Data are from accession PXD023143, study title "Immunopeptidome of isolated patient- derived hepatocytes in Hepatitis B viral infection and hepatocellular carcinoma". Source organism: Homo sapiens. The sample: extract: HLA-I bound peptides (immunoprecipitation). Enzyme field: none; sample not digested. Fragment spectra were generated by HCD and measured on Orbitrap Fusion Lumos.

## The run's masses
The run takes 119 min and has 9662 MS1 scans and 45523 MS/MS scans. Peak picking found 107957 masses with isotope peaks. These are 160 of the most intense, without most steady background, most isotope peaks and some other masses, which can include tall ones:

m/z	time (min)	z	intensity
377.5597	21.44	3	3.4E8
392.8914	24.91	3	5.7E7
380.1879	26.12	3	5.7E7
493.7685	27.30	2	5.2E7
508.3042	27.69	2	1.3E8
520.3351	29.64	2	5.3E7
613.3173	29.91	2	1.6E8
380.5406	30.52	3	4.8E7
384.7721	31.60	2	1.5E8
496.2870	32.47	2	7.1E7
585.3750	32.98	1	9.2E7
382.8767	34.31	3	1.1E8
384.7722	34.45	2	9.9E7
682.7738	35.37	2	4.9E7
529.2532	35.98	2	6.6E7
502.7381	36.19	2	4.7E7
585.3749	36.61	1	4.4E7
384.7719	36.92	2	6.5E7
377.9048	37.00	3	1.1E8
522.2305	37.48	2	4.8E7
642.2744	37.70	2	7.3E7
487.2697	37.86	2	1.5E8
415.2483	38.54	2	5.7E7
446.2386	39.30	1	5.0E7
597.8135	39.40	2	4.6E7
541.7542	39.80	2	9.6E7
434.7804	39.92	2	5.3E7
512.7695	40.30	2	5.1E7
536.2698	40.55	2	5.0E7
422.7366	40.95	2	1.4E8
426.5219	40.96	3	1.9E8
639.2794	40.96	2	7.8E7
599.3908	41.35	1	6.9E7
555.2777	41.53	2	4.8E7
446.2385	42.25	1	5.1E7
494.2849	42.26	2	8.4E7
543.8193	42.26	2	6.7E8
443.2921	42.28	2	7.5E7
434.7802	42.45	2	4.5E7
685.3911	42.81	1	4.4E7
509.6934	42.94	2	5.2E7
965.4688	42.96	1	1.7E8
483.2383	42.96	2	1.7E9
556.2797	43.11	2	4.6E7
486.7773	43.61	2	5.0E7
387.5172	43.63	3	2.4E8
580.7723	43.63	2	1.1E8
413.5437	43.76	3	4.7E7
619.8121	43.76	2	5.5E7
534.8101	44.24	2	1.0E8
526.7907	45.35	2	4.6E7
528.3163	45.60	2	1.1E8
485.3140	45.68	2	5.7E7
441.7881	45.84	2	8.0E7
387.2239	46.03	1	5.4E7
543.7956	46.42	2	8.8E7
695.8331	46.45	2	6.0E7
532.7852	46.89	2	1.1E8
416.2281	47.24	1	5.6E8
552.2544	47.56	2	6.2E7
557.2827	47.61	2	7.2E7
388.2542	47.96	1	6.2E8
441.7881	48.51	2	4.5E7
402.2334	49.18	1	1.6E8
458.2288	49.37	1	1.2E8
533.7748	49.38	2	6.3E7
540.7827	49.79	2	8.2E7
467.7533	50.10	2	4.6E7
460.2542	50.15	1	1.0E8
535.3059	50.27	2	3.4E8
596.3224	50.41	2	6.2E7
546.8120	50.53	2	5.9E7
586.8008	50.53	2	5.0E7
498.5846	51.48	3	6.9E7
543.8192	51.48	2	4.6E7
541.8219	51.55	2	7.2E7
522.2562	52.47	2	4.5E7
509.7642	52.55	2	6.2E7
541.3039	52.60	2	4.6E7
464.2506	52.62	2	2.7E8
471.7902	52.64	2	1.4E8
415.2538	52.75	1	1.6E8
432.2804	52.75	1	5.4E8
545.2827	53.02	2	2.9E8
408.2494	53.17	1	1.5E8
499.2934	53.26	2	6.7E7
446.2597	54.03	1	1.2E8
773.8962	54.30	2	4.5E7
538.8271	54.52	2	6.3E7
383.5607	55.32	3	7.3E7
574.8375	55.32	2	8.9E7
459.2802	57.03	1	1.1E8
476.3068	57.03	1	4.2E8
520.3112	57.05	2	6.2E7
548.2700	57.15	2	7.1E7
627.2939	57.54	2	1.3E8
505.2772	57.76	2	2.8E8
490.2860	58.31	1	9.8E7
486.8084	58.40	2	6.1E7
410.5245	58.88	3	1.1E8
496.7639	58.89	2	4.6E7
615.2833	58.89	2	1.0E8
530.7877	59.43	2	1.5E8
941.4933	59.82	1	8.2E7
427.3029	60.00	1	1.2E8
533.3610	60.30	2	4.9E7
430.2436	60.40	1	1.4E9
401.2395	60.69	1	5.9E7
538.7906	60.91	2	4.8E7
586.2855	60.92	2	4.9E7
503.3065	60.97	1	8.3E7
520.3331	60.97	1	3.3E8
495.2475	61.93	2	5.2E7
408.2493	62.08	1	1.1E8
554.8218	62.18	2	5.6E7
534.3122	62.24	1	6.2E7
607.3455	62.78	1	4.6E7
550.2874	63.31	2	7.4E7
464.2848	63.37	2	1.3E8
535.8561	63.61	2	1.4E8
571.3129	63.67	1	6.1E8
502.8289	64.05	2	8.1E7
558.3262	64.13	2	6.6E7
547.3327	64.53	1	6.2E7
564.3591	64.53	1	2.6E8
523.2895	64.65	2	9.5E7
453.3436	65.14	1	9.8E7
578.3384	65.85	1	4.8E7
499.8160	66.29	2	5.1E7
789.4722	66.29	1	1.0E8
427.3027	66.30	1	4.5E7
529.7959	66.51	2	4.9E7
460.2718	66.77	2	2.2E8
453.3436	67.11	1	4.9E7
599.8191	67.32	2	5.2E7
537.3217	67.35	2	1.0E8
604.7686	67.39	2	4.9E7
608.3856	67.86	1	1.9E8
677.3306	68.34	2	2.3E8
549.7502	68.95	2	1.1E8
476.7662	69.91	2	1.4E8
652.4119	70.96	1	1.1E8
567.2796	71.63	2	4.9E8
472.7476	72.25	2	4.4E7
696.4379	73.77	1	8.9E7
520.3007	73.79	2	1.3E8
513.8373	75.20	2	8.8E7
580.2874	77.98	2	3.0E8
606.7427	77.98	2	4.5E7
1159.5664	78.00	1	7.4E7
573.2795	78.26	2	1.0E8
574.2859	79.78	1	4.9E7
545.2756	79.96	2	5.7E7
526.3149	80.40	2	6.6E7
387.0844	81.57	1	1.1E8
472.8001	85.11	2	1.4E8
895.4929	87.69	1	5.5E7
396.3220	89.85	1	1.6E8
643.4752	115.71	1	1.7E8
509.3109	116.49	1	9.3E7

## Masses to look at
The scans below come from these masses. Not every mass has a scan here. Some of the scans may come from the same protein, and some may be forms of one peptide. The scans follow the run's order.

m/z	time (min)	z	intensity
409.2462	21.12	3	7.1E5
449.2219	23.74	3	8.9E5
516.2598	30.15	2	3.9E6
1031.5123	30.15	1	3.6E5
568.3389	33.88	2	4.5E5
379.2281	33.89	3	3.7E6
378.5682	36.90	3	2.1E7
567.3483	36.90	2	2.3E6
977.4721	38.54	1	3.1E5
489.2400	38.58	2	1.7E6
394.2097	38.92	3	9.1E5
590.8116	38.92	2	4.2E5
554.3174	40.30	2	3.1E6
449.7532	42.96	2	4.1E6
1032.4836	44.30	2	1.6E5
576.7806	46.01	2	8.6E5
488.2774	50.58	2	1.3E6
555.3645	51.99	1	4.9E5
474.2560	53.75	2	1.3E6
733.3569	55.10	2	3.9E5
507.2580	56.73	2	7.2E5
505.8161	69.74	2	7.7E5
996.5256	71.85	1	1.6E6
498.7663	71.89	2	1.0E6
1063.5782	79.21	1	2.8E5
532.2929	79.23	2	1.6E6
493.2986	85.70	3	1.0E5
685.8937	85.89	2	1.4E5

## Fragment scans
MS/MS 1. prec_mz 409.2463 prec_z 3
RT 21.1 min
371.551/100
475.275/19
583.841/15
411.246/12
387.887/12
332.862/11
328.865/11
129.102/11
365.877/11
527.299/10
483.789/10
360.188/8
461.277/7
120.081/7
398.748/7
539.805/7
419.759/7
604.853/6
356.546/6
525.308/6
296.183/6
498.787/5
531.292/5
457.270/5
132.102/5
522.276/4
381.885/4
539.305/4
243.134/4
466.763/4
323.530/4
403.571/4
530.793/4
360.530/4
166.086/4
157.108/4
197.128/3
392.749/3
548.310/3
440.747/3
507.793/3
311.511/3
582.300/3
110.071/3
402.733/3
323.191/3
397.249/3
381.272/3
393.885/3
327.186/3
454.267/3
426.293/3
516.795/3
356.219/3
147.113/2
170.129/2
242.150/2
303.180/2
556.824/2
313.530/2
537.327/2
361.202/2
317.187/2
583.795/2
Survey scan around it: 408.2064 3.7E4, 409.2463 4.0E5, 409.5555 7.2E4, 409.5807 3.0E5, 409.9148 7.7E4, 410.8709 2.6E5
Peptide call: RRLQQRQQL [0.99]
Source protein: Calcium/manganese antiporter SLC30A10 (SLC30A10, Q6XR72)
Fragment assignments: {"b7-17^2+": 475.275, "b6-17^2+": 411.246, "b7^2+": 483.789, "b6^2+": 419.759, "b2-17": 296.183, "y1": 132.102, "b8-17^2+": 539.305, "y2-17": 243.134, "prec-17^3+": 403.571, "b2^2+": 157.108, "b3": 426.293, "y2-18": 242.150, "b4-17": 537.327}

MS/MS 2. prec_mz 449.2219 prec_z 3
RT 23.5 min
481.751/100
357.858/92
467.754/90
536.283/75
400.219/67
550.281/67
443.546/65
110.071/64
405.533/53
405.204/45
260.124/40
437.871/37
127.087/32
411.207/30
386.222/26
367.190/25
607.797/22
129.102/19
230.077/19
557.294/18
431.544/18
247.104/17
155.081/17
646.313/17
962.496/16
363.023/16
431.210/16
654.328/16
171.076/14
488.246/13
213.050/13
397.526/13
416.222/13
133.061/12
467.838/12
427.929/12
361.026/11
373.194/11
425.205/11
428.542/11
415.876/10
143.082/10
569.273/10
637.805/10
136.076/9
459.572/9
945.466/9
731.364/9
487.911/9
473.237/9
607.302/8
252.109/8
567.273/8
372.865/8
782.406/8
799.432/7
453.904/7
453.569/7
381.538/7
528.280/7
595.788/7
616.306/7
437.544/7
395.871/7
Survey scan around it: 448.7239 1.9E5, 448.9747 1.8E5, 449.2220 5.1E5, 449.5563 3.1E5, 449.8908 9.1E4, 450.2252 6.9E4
Peptide call: RRFNPQYHNN [0.90]
Source protein: SPATS2-like protein (SPATS2L, Q9NUQ6)
Fragment assignments: {"b7^2+": 481.751, "b6^2+": 400.219, "b8^2+": 550.281, "prec-17^3+": 443.546, "Imm-H": 110.071, "y2-17": 230.077, "b4-17": 557.294, "y2": 247.104, "b7": 962.496, "y1": 133.061, "Imm-Y": 136.076, "b7-17": 945.466, "b7-17^2+": 473.237, "b9^2+": 607.302, "b6-17": 782.406, "b6": 799.432}

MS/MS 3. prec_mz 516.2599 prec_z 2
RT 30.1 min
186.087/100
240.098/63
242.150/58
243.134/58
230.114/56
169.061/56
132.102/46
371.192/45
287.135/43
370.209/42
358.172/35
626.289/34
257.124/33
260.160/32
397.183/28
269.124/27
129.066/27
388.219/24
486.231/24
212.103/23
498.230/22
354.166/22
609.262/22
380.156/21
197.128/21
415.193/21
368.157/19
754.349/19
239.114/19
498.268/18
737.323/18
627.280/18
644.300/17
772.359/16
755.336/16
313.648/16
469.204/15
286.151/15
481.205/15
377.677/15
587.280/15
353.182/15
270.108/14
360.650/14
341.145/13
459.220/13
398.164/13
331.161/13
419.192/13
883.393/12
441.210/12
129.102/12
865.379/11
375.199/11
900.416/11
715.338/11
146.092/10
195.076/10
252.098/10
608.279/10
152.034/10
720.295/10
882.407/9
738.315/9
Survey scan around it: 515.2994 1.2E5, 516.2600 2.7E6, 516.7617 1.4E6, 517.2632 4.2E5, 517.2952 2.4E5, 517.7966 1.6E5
Peptide call: GQTQTQQQI [0.99]
Source protein: Nuclear transcription factor Y subunit alpha (NFYA, P23511)
Fragment assignments: {"b2": 186.087, "y2-18": 242.150, "y2-17": 243.134, "int(QT)": 230.114, "b2-17": 169.061, "y1": 132.102, "y3-17": 371.192, "b3": 287.135, "y3-18": 370.209, "int(QTQ)": 358.172, "b6-18": 626.289, "int(QQ)": 257.124, "y2": 260.160, "b4-18": 397.183, "b3-18": 269.124, "y3": 388.219, "int(QTQQ)": 486.231, "int(QT-18)": 212.103, "b5-18": 498.230, "b4": 415.193, "b7-18": 754.349, "y4-18": 498.268, "b6-17": 627.280, "b6": 644.300, "b7": 772.359, "b7-17": 755.336, "b3-17": 270.108, "int(QTQT)": 459.220, "b4-17": 398.164, "int(TQT)": 331.161, "b8-17": 883.393, "b8": 900.416, "b8-18": 882.407}

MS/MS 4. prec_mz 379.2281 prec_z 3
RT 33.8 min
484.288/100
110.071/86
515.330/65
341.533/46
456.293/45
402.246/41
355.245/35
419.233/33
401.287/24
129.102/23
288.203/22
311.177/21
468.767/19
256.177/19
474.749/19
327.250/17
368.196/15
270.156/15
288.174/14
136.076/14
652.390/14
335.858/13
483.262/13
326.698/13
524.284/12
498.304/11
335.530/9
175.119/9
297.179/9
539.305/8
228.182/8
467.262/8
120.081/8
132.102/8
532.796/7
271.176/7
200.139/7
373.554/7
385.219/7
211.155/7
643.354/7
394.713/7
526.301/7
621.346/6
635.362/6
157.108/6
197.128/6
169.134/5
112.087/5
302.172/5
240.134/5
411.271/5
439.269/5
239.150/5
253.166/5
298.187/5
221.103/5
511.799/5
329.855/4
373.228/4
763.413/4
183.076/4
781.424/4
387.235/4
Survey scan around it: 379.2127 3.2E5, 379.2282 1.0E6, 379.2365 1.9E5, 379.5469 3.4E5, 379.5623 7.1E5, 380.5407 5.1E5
Peptide call: RVVEHNIRI [0.99]
Source protein: 26S proteasome non-ATPase regulatory subunit 12 (PSMD12, O00232)
Fragment assignments: {"b4": 484.288, "Imm-H": 110.071, "y4": 515.330, "a4": 456.293, "b3": 355.245, "y3": 401.287, "y2": 288.203, "b5^2+": 311.177, "b2": 256.177, "a3": 327.250, "b6^2+": 368.196, "y5": 652.390, "y5^2+": 326.698, "y4-17": 498.304, "a2": 228.182, "b4-17": 467.262, "b2-17^2+": 120.081, "y1": 132.102, "y2-17": 271.176, "prec-17^3+": 373.554, "b5": 621.346, "y5-17": 635.362, "Imm-R-17": 112.087, "b5-18^2+": 302.172, "b2-17": 239.150, "prec-18^3+": 373.228, "y6": 781.424}

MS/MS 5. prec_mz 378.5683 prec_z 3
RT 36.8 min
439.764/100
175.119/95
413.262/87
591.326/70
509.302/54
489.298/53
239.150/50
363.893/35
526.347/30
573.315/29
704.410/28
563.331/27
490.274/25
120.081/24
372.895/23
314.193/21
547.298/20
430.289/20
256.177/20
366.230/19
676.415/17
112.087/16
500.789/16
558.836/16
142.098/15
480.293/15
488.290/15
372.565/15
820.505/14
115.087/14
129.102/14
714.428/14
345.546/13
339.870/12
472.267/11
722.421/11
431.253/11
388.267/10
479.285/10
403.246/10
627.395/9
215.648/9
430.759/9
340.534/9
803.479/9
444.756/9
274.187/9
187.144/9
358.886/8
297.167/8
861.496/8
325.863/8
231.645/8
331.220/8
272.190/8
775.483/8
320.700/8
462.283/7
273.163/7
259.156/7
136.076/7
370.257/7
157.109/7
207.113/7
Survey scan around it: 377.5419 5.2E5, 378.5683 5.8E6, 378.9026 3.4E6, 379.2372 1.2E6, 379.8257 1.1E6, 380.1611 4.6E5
Peptide call: VRFSTIVRR [0.98]
Source protein: Dual specificity protein phosphatase 1 (DUSP1, P28562)
Fragment assignments: {"y7^2+": 439.764, "y1": 175.119, "y3-17": 413.262, "b5": 591.326, "y8-17^2+": 509.302, "b2-17": 239.150, "y4-17": 526.347, "b5-18": 573.315, "b6": 704.410, "a5": 563.331, "b4": 490.274, "b2-17^2+": 120.081, "prec-17^3+": 372.895, "y2-17": 314.193, "y3": 430.289, "b2": 256.177, "y6^2+": 366.230, "a6": 676.415, "Imm-R-17": 112.087, "b8^2+": 480.293, "prec-18^3+": 372.565, "y6-17": 714.428, "y8^3+": 345.546, "b4-18": 472.267, "y7-17^2+": 431.253, "b3": 403.246, "y5-17": 627.395, "y3^2+": 215.648, "y7-18^2+": 430.759, "b7": 803.479, "y7-17": 861.496, "y2": 331.220, "y4^2+": 272.190, "a7": 775.483, "a4": 462.283, "y1-18": 157.109}

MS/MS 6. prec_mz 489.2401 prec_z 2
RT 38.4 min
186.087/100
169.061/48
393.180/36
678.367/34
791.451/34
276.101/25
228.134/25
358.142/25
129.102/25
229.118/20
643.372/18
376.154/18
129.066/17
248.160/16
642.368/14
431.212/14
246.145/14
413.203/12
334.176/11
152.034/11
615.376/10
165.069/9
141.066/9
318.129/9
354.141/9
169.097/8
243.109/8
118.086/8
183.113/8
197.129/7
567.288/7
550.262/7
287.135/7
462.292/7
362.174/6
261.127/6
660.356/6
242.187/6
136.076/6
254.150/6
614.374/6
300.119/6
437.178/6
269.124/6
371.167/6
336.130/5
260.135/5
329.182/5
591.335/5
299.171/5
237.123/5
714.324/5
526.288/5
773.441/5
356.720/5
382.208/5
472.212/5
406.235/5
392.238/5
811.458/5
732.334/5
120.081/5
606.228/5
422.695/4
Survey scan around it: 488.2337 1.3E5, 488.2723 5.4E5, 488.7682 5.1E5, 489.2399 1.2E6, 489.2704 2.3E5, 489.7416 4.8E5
Peptide call: GQGQTIM[Oxidation]QV [0.99]
Source protein: Nuclear transcription factor Y subunit alpha (NFYA, P23511)
Fragment assignments: {"b2": 186.087, "b2-17": 169.061, "y3": 393.180, "y2-18": 228.134, "y2-17": 229.118, "y3-17": 376.154, "y2": 246.145, "b4-17": 354.141, "b3": 243.109, "y1": 118.086, "b6-18": 567.288, "int(GQT)": 287.135, "int(TIM[Oxidation])": 362.174, "int(GQT-18)": 269.124, "b4": 371.167, "y3-64": 329.182, "b7-18": 714.324, "b5": 472.212, "b7": 732.334}
Probably co-isolated: GQISETLKT [z=2] - y2 248.160, b3 299.171, y4 462.292, y5 591.335, y6 678.367, y7 791.451

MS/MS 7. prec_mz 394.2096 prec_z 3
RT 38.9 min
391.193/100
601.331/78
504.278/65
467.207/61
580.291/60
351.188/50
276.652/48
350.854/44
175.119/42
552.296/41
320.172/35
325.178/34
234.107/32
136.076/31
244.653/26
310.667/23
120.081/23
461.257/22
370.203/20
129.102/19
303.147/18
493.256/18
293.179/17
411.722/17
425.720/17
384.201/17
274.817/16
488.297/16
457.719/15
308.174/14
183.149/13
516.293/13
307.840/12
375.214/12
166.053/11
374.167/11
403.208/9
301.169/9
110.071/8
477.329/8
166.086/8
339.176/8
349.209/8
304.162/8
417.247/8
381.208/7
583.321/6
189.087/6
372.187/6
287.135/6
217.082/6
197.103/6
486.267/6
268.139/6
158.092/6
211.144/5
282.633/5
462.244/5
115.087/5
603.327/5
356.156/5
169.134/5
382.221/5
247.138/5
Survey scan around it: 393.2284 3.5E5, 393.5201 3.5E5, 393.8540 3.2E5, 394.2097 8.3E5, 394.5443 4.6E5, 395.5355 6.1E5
Peptide call: YRM[Oxidation]LPLSER [0.99]
Source protein: Interferon regulatory factor 2 (IRF2, P14316)
Fragment assignments: {"y3": 391.193, "y5": 601.331, "y4": 504.278, "b3": 467.207, "b4": 580.291, "y1": 175.119, "a4": 552.296, "b2": 320.172, "b3^2+": 234.107, "Imm-Y": 136.076, "b2-17": 303.147, "int(LP-28)": 183.149, "b4-64": 516.293, "y3-17": 374.167, "b3-64": 403.208, "y5^2+": 301.169, "b5^2+": 339.176, "y2": 304.162, "y5-18": 583.321, "int(SE-28)": 189.087, "y2-17": 287.135, "int(SE)": 217.082, "y4-18": 486.267, "y1-17": 158.092, "int(LP)": 211.144}

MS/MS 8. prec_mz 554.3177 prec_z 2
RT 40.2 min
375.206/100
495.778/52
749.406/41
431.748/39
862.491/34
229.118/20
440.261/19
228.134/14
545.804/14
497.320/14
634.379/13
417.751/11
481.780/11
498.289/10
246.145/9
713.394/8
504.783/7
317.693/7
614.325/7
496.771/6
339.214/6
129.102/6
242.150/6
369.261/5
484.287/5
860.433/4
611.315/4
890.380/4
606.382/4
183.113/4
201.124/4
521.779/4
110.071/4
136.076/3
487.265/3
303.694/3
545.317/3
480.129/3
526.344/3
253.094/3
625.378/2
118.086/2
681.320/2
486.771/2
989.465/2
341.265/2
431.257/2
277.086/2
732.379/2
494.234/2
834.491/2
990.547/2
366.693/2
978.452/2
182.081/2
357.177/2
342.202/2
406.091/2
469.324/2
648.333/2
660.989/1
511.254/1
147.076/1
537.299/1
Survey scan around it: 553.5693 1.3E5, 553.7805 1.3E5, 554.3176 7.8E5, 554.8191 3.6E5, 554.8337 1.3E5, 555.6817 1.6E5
Peptide call: RLVQHDLQV [0.99]
Source protein: Coiled-coil domain-containing protein 50 (CCDC50, Q8IVM0)
Fragment assignments: {"b6^2+": 375.206, "b8^2+": 495.778, "b6": 749.406, "b7^2+": 431.748, "b7": 862.491, "y2-17": 229.118, "y2-18": 228.134, "prec-17^2+": 545.804, "b4": 497.320, "b5": 634.379, "y2": 246.145, "b5^2+": 317.693, "int(LQ)": 242.150, "b3": 369.261, "y5": 611.315, "a5": 606.382, "Imm-H": 110.071, "b8-17^2+": 487.265, "prec-18^2+": 545.317, "int(HD)": 253.094, "y1": 118.086, "b8-18^2+": 486.771, "a3": 341.265, "b6-17": 732.379, "int(QHDL)": 494.234, "a7": 834.491, "b8": 990.547, "b6-17^2+": 366.693, "int(DLQ)": 357.177, "y3-17": 342.202, "a4": 469.324}

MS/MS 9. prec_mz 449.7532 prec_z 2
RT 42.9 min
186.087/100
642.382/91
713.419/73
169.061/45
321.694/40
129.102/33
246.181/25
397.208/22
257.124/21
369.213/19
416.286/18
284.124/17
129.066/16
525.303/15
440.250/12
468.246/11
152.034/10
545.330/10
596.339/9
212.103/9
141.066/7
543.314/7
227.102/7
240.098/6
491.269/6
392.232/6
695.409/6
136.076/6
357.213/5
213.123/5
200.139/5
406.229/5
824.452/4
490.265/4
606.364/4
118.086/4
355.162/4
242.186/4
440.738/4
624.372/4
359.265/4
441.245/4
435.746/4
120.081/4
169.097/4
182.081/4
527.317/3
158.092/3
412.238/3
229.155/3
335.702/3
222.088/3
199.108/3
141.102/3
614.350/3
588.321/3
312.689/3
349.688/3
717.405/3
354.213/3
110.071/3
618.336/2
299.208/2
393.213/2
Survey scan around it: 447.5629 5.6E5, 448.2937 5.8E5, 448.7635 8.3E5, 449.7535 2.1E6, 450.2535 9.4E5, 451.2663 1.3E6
Peptide call: GQAPEGLKV [0.99]
Source protein: Zinc finger protein 609 (ZNF609, O15014)
Fragment assignments: {"b2": 186.087, "y6": 642.382, "y7": 713.419, "b2-17": 169.061, "y6^2+": 321.694, "y2": 246.181, "int(PEGL)": 397.208, "b3": 257.124, "y4": 416.286, "int(PEG)": 284.124, "int(PEGLK)": 525.303, "y5": 545.330, "int(PE)": 227.102, "b3-17": 240.098, "y7-18": 695.409, "y7^2+": 357.213, "y8-17": 824.452, "y1": 118.086, "int(APEG)": 355.162, "int(LK)": 242.186, "y6-18": 624.372, "y3": 359.265, "int(AP)": 169.097, "y5-18": 527.317, "a2": 158.092, "y8-18^2+": 412.238, "y2-17": 229.155, "int(PE-28)": 199.108, "int(AP-28)": 141.102, "y6-18^2+": 312.689, "int(GLK)": 299.208}

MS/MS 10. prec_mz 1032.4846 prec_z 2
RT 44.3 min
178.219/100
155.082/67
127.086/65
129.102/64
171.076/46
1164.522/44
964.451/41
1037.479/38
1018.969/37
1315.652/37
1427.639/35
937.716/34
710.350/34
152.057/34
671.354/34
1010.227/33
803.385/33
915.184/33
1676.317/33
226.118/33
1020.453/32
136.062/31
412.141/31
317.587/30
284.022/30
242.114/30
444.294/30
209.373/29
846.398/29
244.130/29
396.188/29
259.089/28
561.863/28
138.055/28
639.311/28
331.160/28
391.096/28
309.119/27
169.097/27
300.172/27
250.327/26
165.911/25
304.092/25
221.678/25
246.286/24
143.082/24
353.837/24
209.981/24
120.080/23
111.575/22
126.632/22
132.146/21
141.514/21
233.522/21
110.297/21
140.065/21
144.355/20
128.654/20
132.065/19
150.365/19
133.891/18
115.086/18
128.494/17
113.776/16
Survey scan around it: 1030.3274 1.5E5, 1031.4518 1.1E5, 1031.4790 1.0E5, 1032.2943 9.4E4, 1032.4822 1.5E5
Peptide call: unknown

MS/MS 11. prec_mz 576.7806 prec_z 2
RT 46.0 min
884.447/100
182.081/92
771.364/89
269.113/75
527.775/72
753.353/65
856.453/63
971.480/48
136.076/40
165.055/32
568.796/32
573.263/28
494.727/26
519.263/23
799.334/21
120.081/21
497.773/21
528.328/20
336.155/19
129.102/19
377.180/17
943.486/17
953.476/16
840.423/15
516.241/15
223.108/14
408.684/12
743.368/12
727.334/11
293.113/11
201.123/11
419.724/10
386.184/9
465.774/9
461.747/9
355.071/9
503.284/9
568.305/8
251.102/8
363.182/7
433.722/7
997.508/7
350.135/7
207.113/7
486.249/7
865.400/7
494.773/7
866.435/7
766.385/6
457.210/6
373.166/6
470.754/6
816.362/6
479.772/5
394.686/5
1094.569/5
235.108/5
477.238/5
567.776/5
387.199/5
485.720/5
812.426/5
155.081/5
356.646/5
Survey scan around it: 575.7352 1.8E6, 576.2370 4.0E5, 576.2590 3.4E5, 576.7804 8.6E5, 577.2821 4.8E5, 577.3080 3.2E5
Peptide call: RTEEGPTLSY [0.99]
Source protein: Matrin-3 (MATR3, P43243)
Fragment assignments: {"b8": 884.447, "y1": 182.081, "b7": 771.364, "y2": 269.113, "b7-18": 753.353, "a8": 856.453, "b9": 971.480, "Imm-Y": 136.076, "b5": 573.263, "b7-18^2+": 377.180, "a9": 943.486, "b9-18": 953.476, "b4": 516.241, "a7": 743.368, "int(LS)": 201.123, "b7^2+": 386.184, "y2-18": 251.102, "b8-18^2+": 433.722, "b9^2+": 486.249, "b8-18": 866.435, "b9-18^2+": 477.238, "prec-18^2+": 567.776, "b3": 387.199, "int(GP)": 155.081}

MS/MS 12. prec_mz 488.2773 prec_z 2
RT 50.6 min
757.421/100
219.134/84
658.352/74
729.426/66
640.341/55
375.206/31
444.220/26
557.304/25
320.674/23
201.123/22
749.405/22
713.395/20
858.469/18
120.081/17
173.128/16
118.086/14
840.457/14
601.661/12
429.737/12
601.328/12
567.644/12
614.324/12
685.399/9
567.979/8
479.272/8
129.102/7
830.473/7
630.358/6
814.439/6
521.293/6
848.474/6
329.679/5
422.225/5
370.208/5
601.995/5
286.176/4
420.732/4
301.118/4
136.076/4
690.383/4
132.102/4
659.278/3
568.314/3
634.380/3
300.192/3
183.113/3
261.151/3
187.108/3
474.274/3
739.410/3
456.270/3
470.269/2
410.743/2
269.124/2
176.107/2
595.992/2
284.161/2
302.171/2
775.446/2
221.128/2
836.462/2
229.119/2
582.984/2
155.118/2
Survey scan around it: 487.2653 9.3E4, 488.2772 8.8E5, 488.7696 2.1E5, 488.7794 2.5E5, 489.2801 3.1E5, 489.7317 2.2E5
Peptide call: RTADITVTV [0.99]
Source protein: Integrin alpha-E (ITGAE, P38570)
Fragment assignments: {"b7": 757.421, "y2": 219.134, "b6": 658.352, "a7": 729.426, "b6-18": 640.341, "b4": 444.220, "b5": 557.304, "b6-18^2+": 320.674, "y2-18": 201.123, "b8": 858.469, "y1": 118.086, "b8-18": 840.457, "b8^2+": 429.737, "prec-18^2+": 479.272, "a8": 830.473, "a6": 630.358, "b6^2+": 329.679, "b7-18^2+": 370.208, "b8-18^2+": 420.732, "y3-18": 300.192, "b7-18": 739.410, "int(TVT-18)": 284.161, "int(TVT)": 302.171, "int(DI)": 229.119}

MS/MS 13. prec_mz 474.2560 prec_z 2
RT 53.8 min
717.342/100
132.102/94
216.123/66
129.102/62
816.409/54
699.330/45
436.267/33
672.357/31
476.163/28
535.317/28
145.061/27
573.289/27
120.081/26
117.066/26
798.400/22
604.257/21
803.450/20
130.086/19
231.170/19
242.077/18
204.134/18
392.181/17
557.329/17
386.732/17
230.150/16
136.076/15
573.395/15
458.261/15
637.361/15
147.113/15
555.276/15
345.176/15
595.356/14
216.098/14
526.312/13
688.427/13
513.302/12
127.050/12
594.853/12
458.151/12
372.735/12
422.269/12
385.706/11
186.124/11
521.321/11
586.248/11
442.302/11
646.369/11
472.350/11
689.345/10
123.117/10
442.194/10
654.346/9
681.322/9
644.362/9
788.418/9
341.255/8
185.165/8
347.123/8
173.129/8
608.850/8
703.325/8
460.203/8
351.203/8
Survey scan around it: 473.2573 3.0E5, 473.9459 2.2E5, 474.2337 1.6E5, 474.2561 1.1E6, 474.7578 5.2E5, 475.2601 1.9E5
Peptide call: GSDDTKLVI [0.99]
Source protein: DDB1- and CUL4-associated factor 6 (DCAF6, Q58WW2)
Fragment assignments: {"b7": 717.342, "y1": 132.102, "b8": 816.409, "b7-18": 699.330, "b5": 476.163, "b2": 145.061, "a2": 117.066, "b8-18": 798.400, "b6": 604.257, "y7": 803.450, "y2": 231.170, "b3-18": 242.077, "int(TK)": 230.150, "y5": 573.395, "int(DTKL)": 458.261, "int(DTK)": 345.176, "y6": 688.427, "b2-18": 127.050, "b5-18": 458.151, "b6-18": 586.248, "int(TKLV)": 442.302, "y4": 472.350, "a7": 689.345, "a8": 788.418, "int(KLV)": 341.255, "int(DDTK)": 460.203}

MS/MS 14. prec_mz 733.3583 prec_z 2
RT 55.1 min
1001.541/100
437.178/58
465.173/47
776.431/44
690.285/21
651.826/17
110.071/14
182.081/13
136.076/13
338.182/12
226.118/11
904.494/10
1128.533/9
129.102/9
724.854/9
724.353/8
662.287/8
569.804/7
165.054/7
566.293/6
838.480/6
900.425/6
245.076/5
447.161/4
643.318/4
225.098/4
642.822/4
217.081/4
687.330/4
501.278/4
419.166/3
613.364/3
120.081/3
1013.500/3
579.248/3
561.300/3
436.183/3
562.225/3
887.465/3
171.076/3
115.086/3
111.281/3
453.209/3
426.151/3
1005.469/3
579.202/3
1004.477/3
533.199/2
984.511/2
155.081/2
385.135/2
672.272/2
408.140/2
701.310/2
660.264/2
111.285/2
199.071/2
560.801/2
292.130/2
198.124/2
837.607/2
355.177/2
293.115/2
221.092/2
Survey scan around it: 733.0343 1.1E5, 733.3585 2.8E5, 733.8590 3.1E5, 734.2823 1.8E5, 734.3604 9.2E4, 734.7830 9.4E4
Peptide call: [Gln->pyro-Glu]-QTDHPQPILDRY [0.99]
Source protein: Integrin alpha-E (ITGAE, P38570)
Fragment assignments: {"y8": 1001.541, "a4": 437.178, "b4": 465.173, "y6": 776.431, "b6": 690.285, "Imm-H": 110.071, "y1": 182.081, "Imm-Y": 136.076, "y2": 338.182, "int(PQ)": 226.118, "y7": 904.494, "b10": 1128.533, "prec-18^2+ iso1": 724.854, "prec-18^2+": 724.353, "a6": 662.287, "y9^2+": 569.804, "y4": 566.293, "b8": 900.425, "b4-18": 447.161, "b11^2+ iso1": 643.318, "b11^2+": 642.822, "int(TD)": 217.081, "y8^2+": 501.278, "b9": 1013.500, "y3-17": 436.183, "b5": 562.225, "y7-17": 887.465, "y3": 453.209, "y8-17": 984.511, "b6-18": 672.272, "int(TD-18)": 199.071, "y9-18^2+": 560.801, "int(PQ-28)": 198.124}

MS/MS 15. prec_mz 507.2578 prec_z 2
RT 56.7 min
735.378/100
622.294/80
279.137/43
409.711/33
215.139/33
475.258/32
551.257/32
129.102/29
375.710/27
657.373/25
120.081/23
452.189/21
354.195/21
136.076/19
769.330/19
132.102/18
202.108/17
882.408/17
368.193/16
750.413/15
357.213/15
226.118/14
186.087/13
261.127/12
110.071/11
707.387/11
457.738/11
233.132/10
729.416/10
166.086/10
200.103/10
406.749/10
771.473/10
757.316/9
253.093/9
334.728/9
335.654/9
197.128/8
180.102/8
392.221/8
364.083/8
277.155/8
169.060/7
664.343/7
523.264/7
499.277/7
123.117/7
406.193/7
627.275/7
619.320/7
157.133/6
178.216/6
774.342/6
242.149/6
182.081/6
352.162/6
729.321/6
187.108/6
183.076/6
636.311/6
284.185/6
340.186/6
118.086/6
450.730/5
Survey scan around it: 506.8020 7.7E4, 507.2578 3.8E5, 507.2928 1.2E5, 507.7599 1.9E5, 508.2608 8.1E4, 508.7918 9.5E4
Peptide call: AQHDVALM[Oxidation]L [0.98]
Source protein: Ras-related protein Rab-26 (RAB26, Q9ULW5)
Fragment assignments: {"b7": 735.378, "b6": 622.294, "y2": 279.137, "y2-64": 215.139, "prec-64^2+": 475.258, "b5": 551.257, "b4": 452.189, "y1": 132.102, "b8": 882.408, "b7^2+": 368.193, "y7-64": 750.413, "y2-18": 261.127, "Imm-H": 110.071, "a7": 707.387, "b2": 200.103, "y3": 392.221, "a5": 523.264, "int(HDV)": 352.162, "b2-17": 183.076}

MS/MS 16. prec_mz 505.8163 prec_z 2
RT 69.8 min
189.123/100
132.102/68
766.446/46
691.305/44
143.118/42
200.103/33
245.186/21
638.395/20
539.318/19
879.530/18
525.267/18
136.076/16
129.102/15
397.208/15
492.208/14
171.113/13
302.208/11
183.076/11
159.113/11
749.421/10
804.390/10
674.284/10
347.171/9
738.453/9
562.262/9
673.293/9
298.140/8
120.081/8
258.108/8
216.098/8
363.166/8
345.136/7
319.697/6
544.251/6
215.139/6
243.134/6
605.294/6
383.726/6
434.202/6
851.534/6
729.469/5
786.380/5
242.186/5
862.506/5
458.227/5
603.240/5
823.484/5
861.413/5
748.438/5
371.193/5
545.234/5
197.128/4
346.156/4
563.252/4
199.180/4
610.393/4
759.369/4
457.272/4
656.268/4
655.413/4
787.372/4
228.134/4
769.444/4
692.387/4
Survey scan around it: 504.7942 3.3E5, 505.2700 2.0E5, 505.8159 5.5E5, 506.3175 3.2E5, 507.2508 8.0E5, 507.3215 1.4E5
Peptide call: KLPEAVQLI [0.99]
Source protein: Gamma-soluble NSF attachment protein (NAPG, Q99747)
Fragment assignments: {"y1": 132.102, "b7": 766.446, "y2": 245.186, "b5": 539.318, "b8": 879.530, "int(PEAVQ)": 525.267, "int(PEAV)": 397.208, "b7-17": 749.421, "a7": 738.453, "int(PEA)": 298.140, "b6^2+": 319.697, "b7^2+": 383.726, "a8": 851.534, "b2": 242.186, "b8-17": 862.506, "b7-18": 748.438, "y7": 769.444}

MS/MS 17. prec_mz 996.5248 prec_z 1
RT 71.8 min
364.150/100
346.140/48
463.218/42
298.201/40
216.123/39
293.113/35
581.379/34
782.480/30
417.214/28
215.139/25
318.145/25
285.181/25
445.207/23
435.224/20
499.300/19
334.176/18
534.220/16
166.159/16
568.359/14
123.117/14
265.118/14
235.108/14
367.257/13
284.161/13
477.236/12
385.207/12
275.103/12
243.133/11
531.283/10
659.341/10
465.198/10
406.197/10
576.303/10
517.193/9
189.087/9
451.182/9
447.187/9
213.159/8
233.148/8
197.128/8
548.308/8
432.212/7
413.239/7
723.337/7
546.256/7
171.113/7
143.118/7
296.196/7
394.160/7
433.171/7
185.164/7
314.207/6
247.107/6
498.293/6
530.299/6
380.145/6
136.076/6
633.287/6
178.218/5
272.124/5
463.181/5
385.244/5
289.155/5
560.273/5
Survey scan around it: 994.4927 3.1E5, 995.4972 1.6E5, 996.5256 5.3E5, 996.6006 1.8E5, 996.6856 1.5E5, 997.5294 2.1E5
Peptide call: EYAVLTSTI [0.99]
Source protein: Interferon regulatory factor 2 (IRF2, P14316)
Fragment assignments: {"b3": 364.150, "b4": 463.218, "b2": 293.113, "y2-18": 215.139, "b4-18": 445.207, "a4": 435.224, "int(YAV)": 334.176, "a2": 265.118, "b6-18": 659.341, "b5": 576.303, "y2": 233.148, "a5": 548.308, "int(VLT-18)": 296.196, "int(VLT)": 314.207, "Imm-Y": 136.076, "int(AVLT)": 385.244}

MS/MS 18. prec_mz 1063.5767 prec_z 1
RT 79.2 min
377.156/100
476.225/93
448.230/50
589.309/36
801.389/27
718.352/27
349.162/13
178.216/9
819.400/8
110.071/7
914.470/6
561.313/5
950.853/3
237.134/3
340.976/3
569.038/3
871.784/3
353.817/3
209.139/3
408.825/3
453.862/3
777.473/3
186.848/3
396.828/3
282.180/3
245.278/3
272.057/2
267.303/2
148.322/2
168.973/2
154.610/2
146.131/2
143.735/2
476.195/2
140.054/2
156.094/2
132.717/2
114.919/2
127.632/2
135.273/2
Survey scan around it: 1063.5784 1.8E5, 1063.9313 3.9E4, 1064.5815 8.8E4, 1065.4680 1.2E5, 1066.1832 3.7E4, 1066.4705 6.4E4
Peptide call: [Gln->pyro-Glu]-QQHVIETLI [0.99]
Source protein: T-complex protein 1 subunit epsilon (CCT5, P48643)
Fragment assignments: {"b3": 377.156, "b4": 476.225, "a4": 448.230, "b5": 589.309, "b7-18": 801.389, "b6": 718.352, "a3": 349.162, "b7": 819.400, "Imm-H": 110.071, "b8-18": 914.470, "a5": 561.313, "int(HV)": 237.134, "int(HV-28)": 209.139}

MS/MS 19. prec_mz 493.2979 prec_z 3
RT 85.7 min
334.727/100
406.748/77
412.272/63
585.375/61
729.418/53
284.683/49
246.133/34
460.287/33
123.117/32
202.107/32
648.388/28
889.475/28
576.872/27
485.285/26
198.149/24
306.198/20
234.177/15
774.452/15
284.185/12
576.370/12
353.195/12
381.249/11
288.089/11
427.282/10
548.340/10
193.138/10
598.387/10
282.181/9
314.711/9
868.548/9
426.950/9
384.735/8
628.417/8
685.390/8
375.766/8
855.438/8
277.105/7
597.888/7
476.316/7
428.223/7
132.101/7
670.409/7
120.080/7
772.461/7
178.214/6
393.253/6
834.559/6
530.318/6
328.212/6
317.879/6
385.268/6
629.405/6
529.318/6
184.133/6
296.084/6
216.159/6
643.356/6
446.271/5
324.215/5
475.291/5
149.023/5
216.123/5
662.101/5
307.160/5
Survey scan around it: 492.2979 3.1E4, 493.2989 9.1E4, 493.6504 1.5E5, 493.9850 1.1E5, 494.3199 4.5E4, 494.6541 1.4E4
Peptide call: unknown

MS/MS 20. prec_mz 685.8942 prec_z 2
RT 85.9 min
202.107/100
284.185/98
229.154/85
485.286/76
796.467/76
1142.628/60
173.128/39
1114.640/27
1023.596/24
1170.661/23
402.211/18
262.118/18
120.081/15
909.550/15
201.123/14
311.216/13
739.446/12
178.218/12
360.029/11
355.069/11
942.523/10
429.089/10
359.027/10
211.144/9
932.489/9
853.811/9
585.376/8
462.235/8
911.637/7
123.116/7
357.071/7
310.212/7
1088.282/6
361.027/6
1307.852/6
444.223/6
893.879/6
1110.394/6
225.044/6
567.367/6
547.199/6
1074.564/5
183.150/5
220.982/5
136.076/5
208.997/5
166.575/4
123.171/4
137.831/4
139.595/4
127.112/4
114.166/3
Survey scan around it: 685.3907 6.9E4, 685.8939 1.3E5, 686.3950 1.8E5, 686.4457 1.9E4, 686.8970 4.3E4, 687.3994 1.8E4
Peptide call: SIFNIGSRGPLPL [0.99]
Source protein: Matrin-3 (MATR3, P43243)
Fragment assignments: {"y2": 229.154, "y8": 796.467, "b11": 1142.628, "a2": 173.128, "a11": 1114.640, "y10": 1023.596, "y11": 1170.661, "int(FN)": 262.118, "Imm-F": 120.081, "y9": 909.550, "b2": 201.123, "y7": 739.446, "y2-18": 211.144, "b9": 932.489, "b4": 462.235, "b4-18": 444.223}

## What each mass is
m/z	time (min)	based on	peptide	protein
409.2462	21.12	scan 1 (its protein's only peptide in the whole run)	RRLQQRQQL	SLC30A10 (rests on one peptide)
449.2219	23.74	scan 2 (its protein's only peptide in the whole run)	RRFNPQYHNN	SPATS2L (rests on one peptide)
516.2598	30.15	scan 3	GQTQTQQQI	NFYA
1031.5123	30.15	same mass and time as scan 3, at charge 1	GQTQTQQQI	NFYA
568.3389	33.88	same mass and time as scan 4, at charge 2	RVVEHNIRI	PSMD12
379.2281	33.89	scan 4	RVVEHNIRI	PSMD12
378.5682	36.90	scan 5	VRFSTIVRR	DUSP1
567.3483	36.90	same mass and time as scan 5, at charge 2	VRFSTIVRR	DUSP1
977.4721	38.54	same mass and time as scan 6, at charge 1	GQGQTIM[Oxidation]QV	NFYA
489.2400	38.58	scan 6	GQGQTIM[Oxidation]QV	NFYA
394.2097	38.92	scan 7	YRM[Oxidation]LPLSER	IRF2
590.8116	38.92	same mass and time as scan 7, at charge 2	YRM[Oxidation]LPLSER	IRF2
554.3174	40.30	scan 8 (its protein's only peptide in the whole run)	RLVQHDLQV	CCDC50 (rests on one peptide)
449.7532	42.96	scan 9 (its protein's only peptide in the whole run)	GQAPEGLKV	ZNF609 (rests on one peptide)
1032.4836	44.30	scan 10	no label	-
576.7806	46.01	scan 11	RTEEGPTLSY	MATR3
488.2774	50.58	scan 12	RTADITVTV	ITGAE
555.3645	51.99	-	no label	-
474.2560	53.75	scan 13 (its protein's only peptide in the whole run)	GSDDTKLVI	DCAF6 (rests on one peptide)
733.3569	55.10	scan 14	[Gln->pyro-Glu]-QTDHPQPILDRY	ITGAE
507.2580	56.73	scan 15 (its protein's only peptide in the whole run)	AQHDVALM[Oxidation]L	RAB26 (rests on one peptide)
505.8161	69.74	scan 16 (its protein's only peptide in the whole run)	KLPEAVQLI	NAPG (rests on one peptide)
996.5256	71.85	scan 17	EYAVLTSTI	IRF2
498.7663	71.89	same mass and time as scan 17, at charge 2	EYAVLTSTI	IRF2
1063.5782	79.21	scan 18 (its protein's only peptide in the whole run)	[Gln->pyro-Glu]-QQHVIETLI	CCT5 (rests on one peptide)
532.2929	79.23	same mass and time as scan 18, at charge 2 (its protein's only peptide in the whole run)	[Gln->pyro-Glu]-QQHVIETLI	CCT5 (rests on one peptide)
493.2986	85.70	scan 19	no label	-
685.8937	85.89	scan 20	SIFNIGSRGPLPL	MATR3

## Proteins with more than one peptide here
- Scans 3 and 6: 2 peptides of Nuclear transcription factor Y subunit alpha (NFYA, P23511). These scans cover residues 85-93 and 144-152 of its 347 residues.
- Scans 7 and 17: 2 peptides of Interferon regulatory factor 2 (IRF2, P14316). These scans cover residues 109-117 and 157-165 of its 349 residues.
- Scans 11 and 20: 2 peptides of Matrin-3 (MATR3, P43243). These scans cover residues 85-97 and 149-158 of its 847 residues.
- Scans 12 and 14: 2 peptides of Integrin alpha-E (ITGAE, P38570). These scans cover residues 797-808 and 935-943 of its 1179 residues.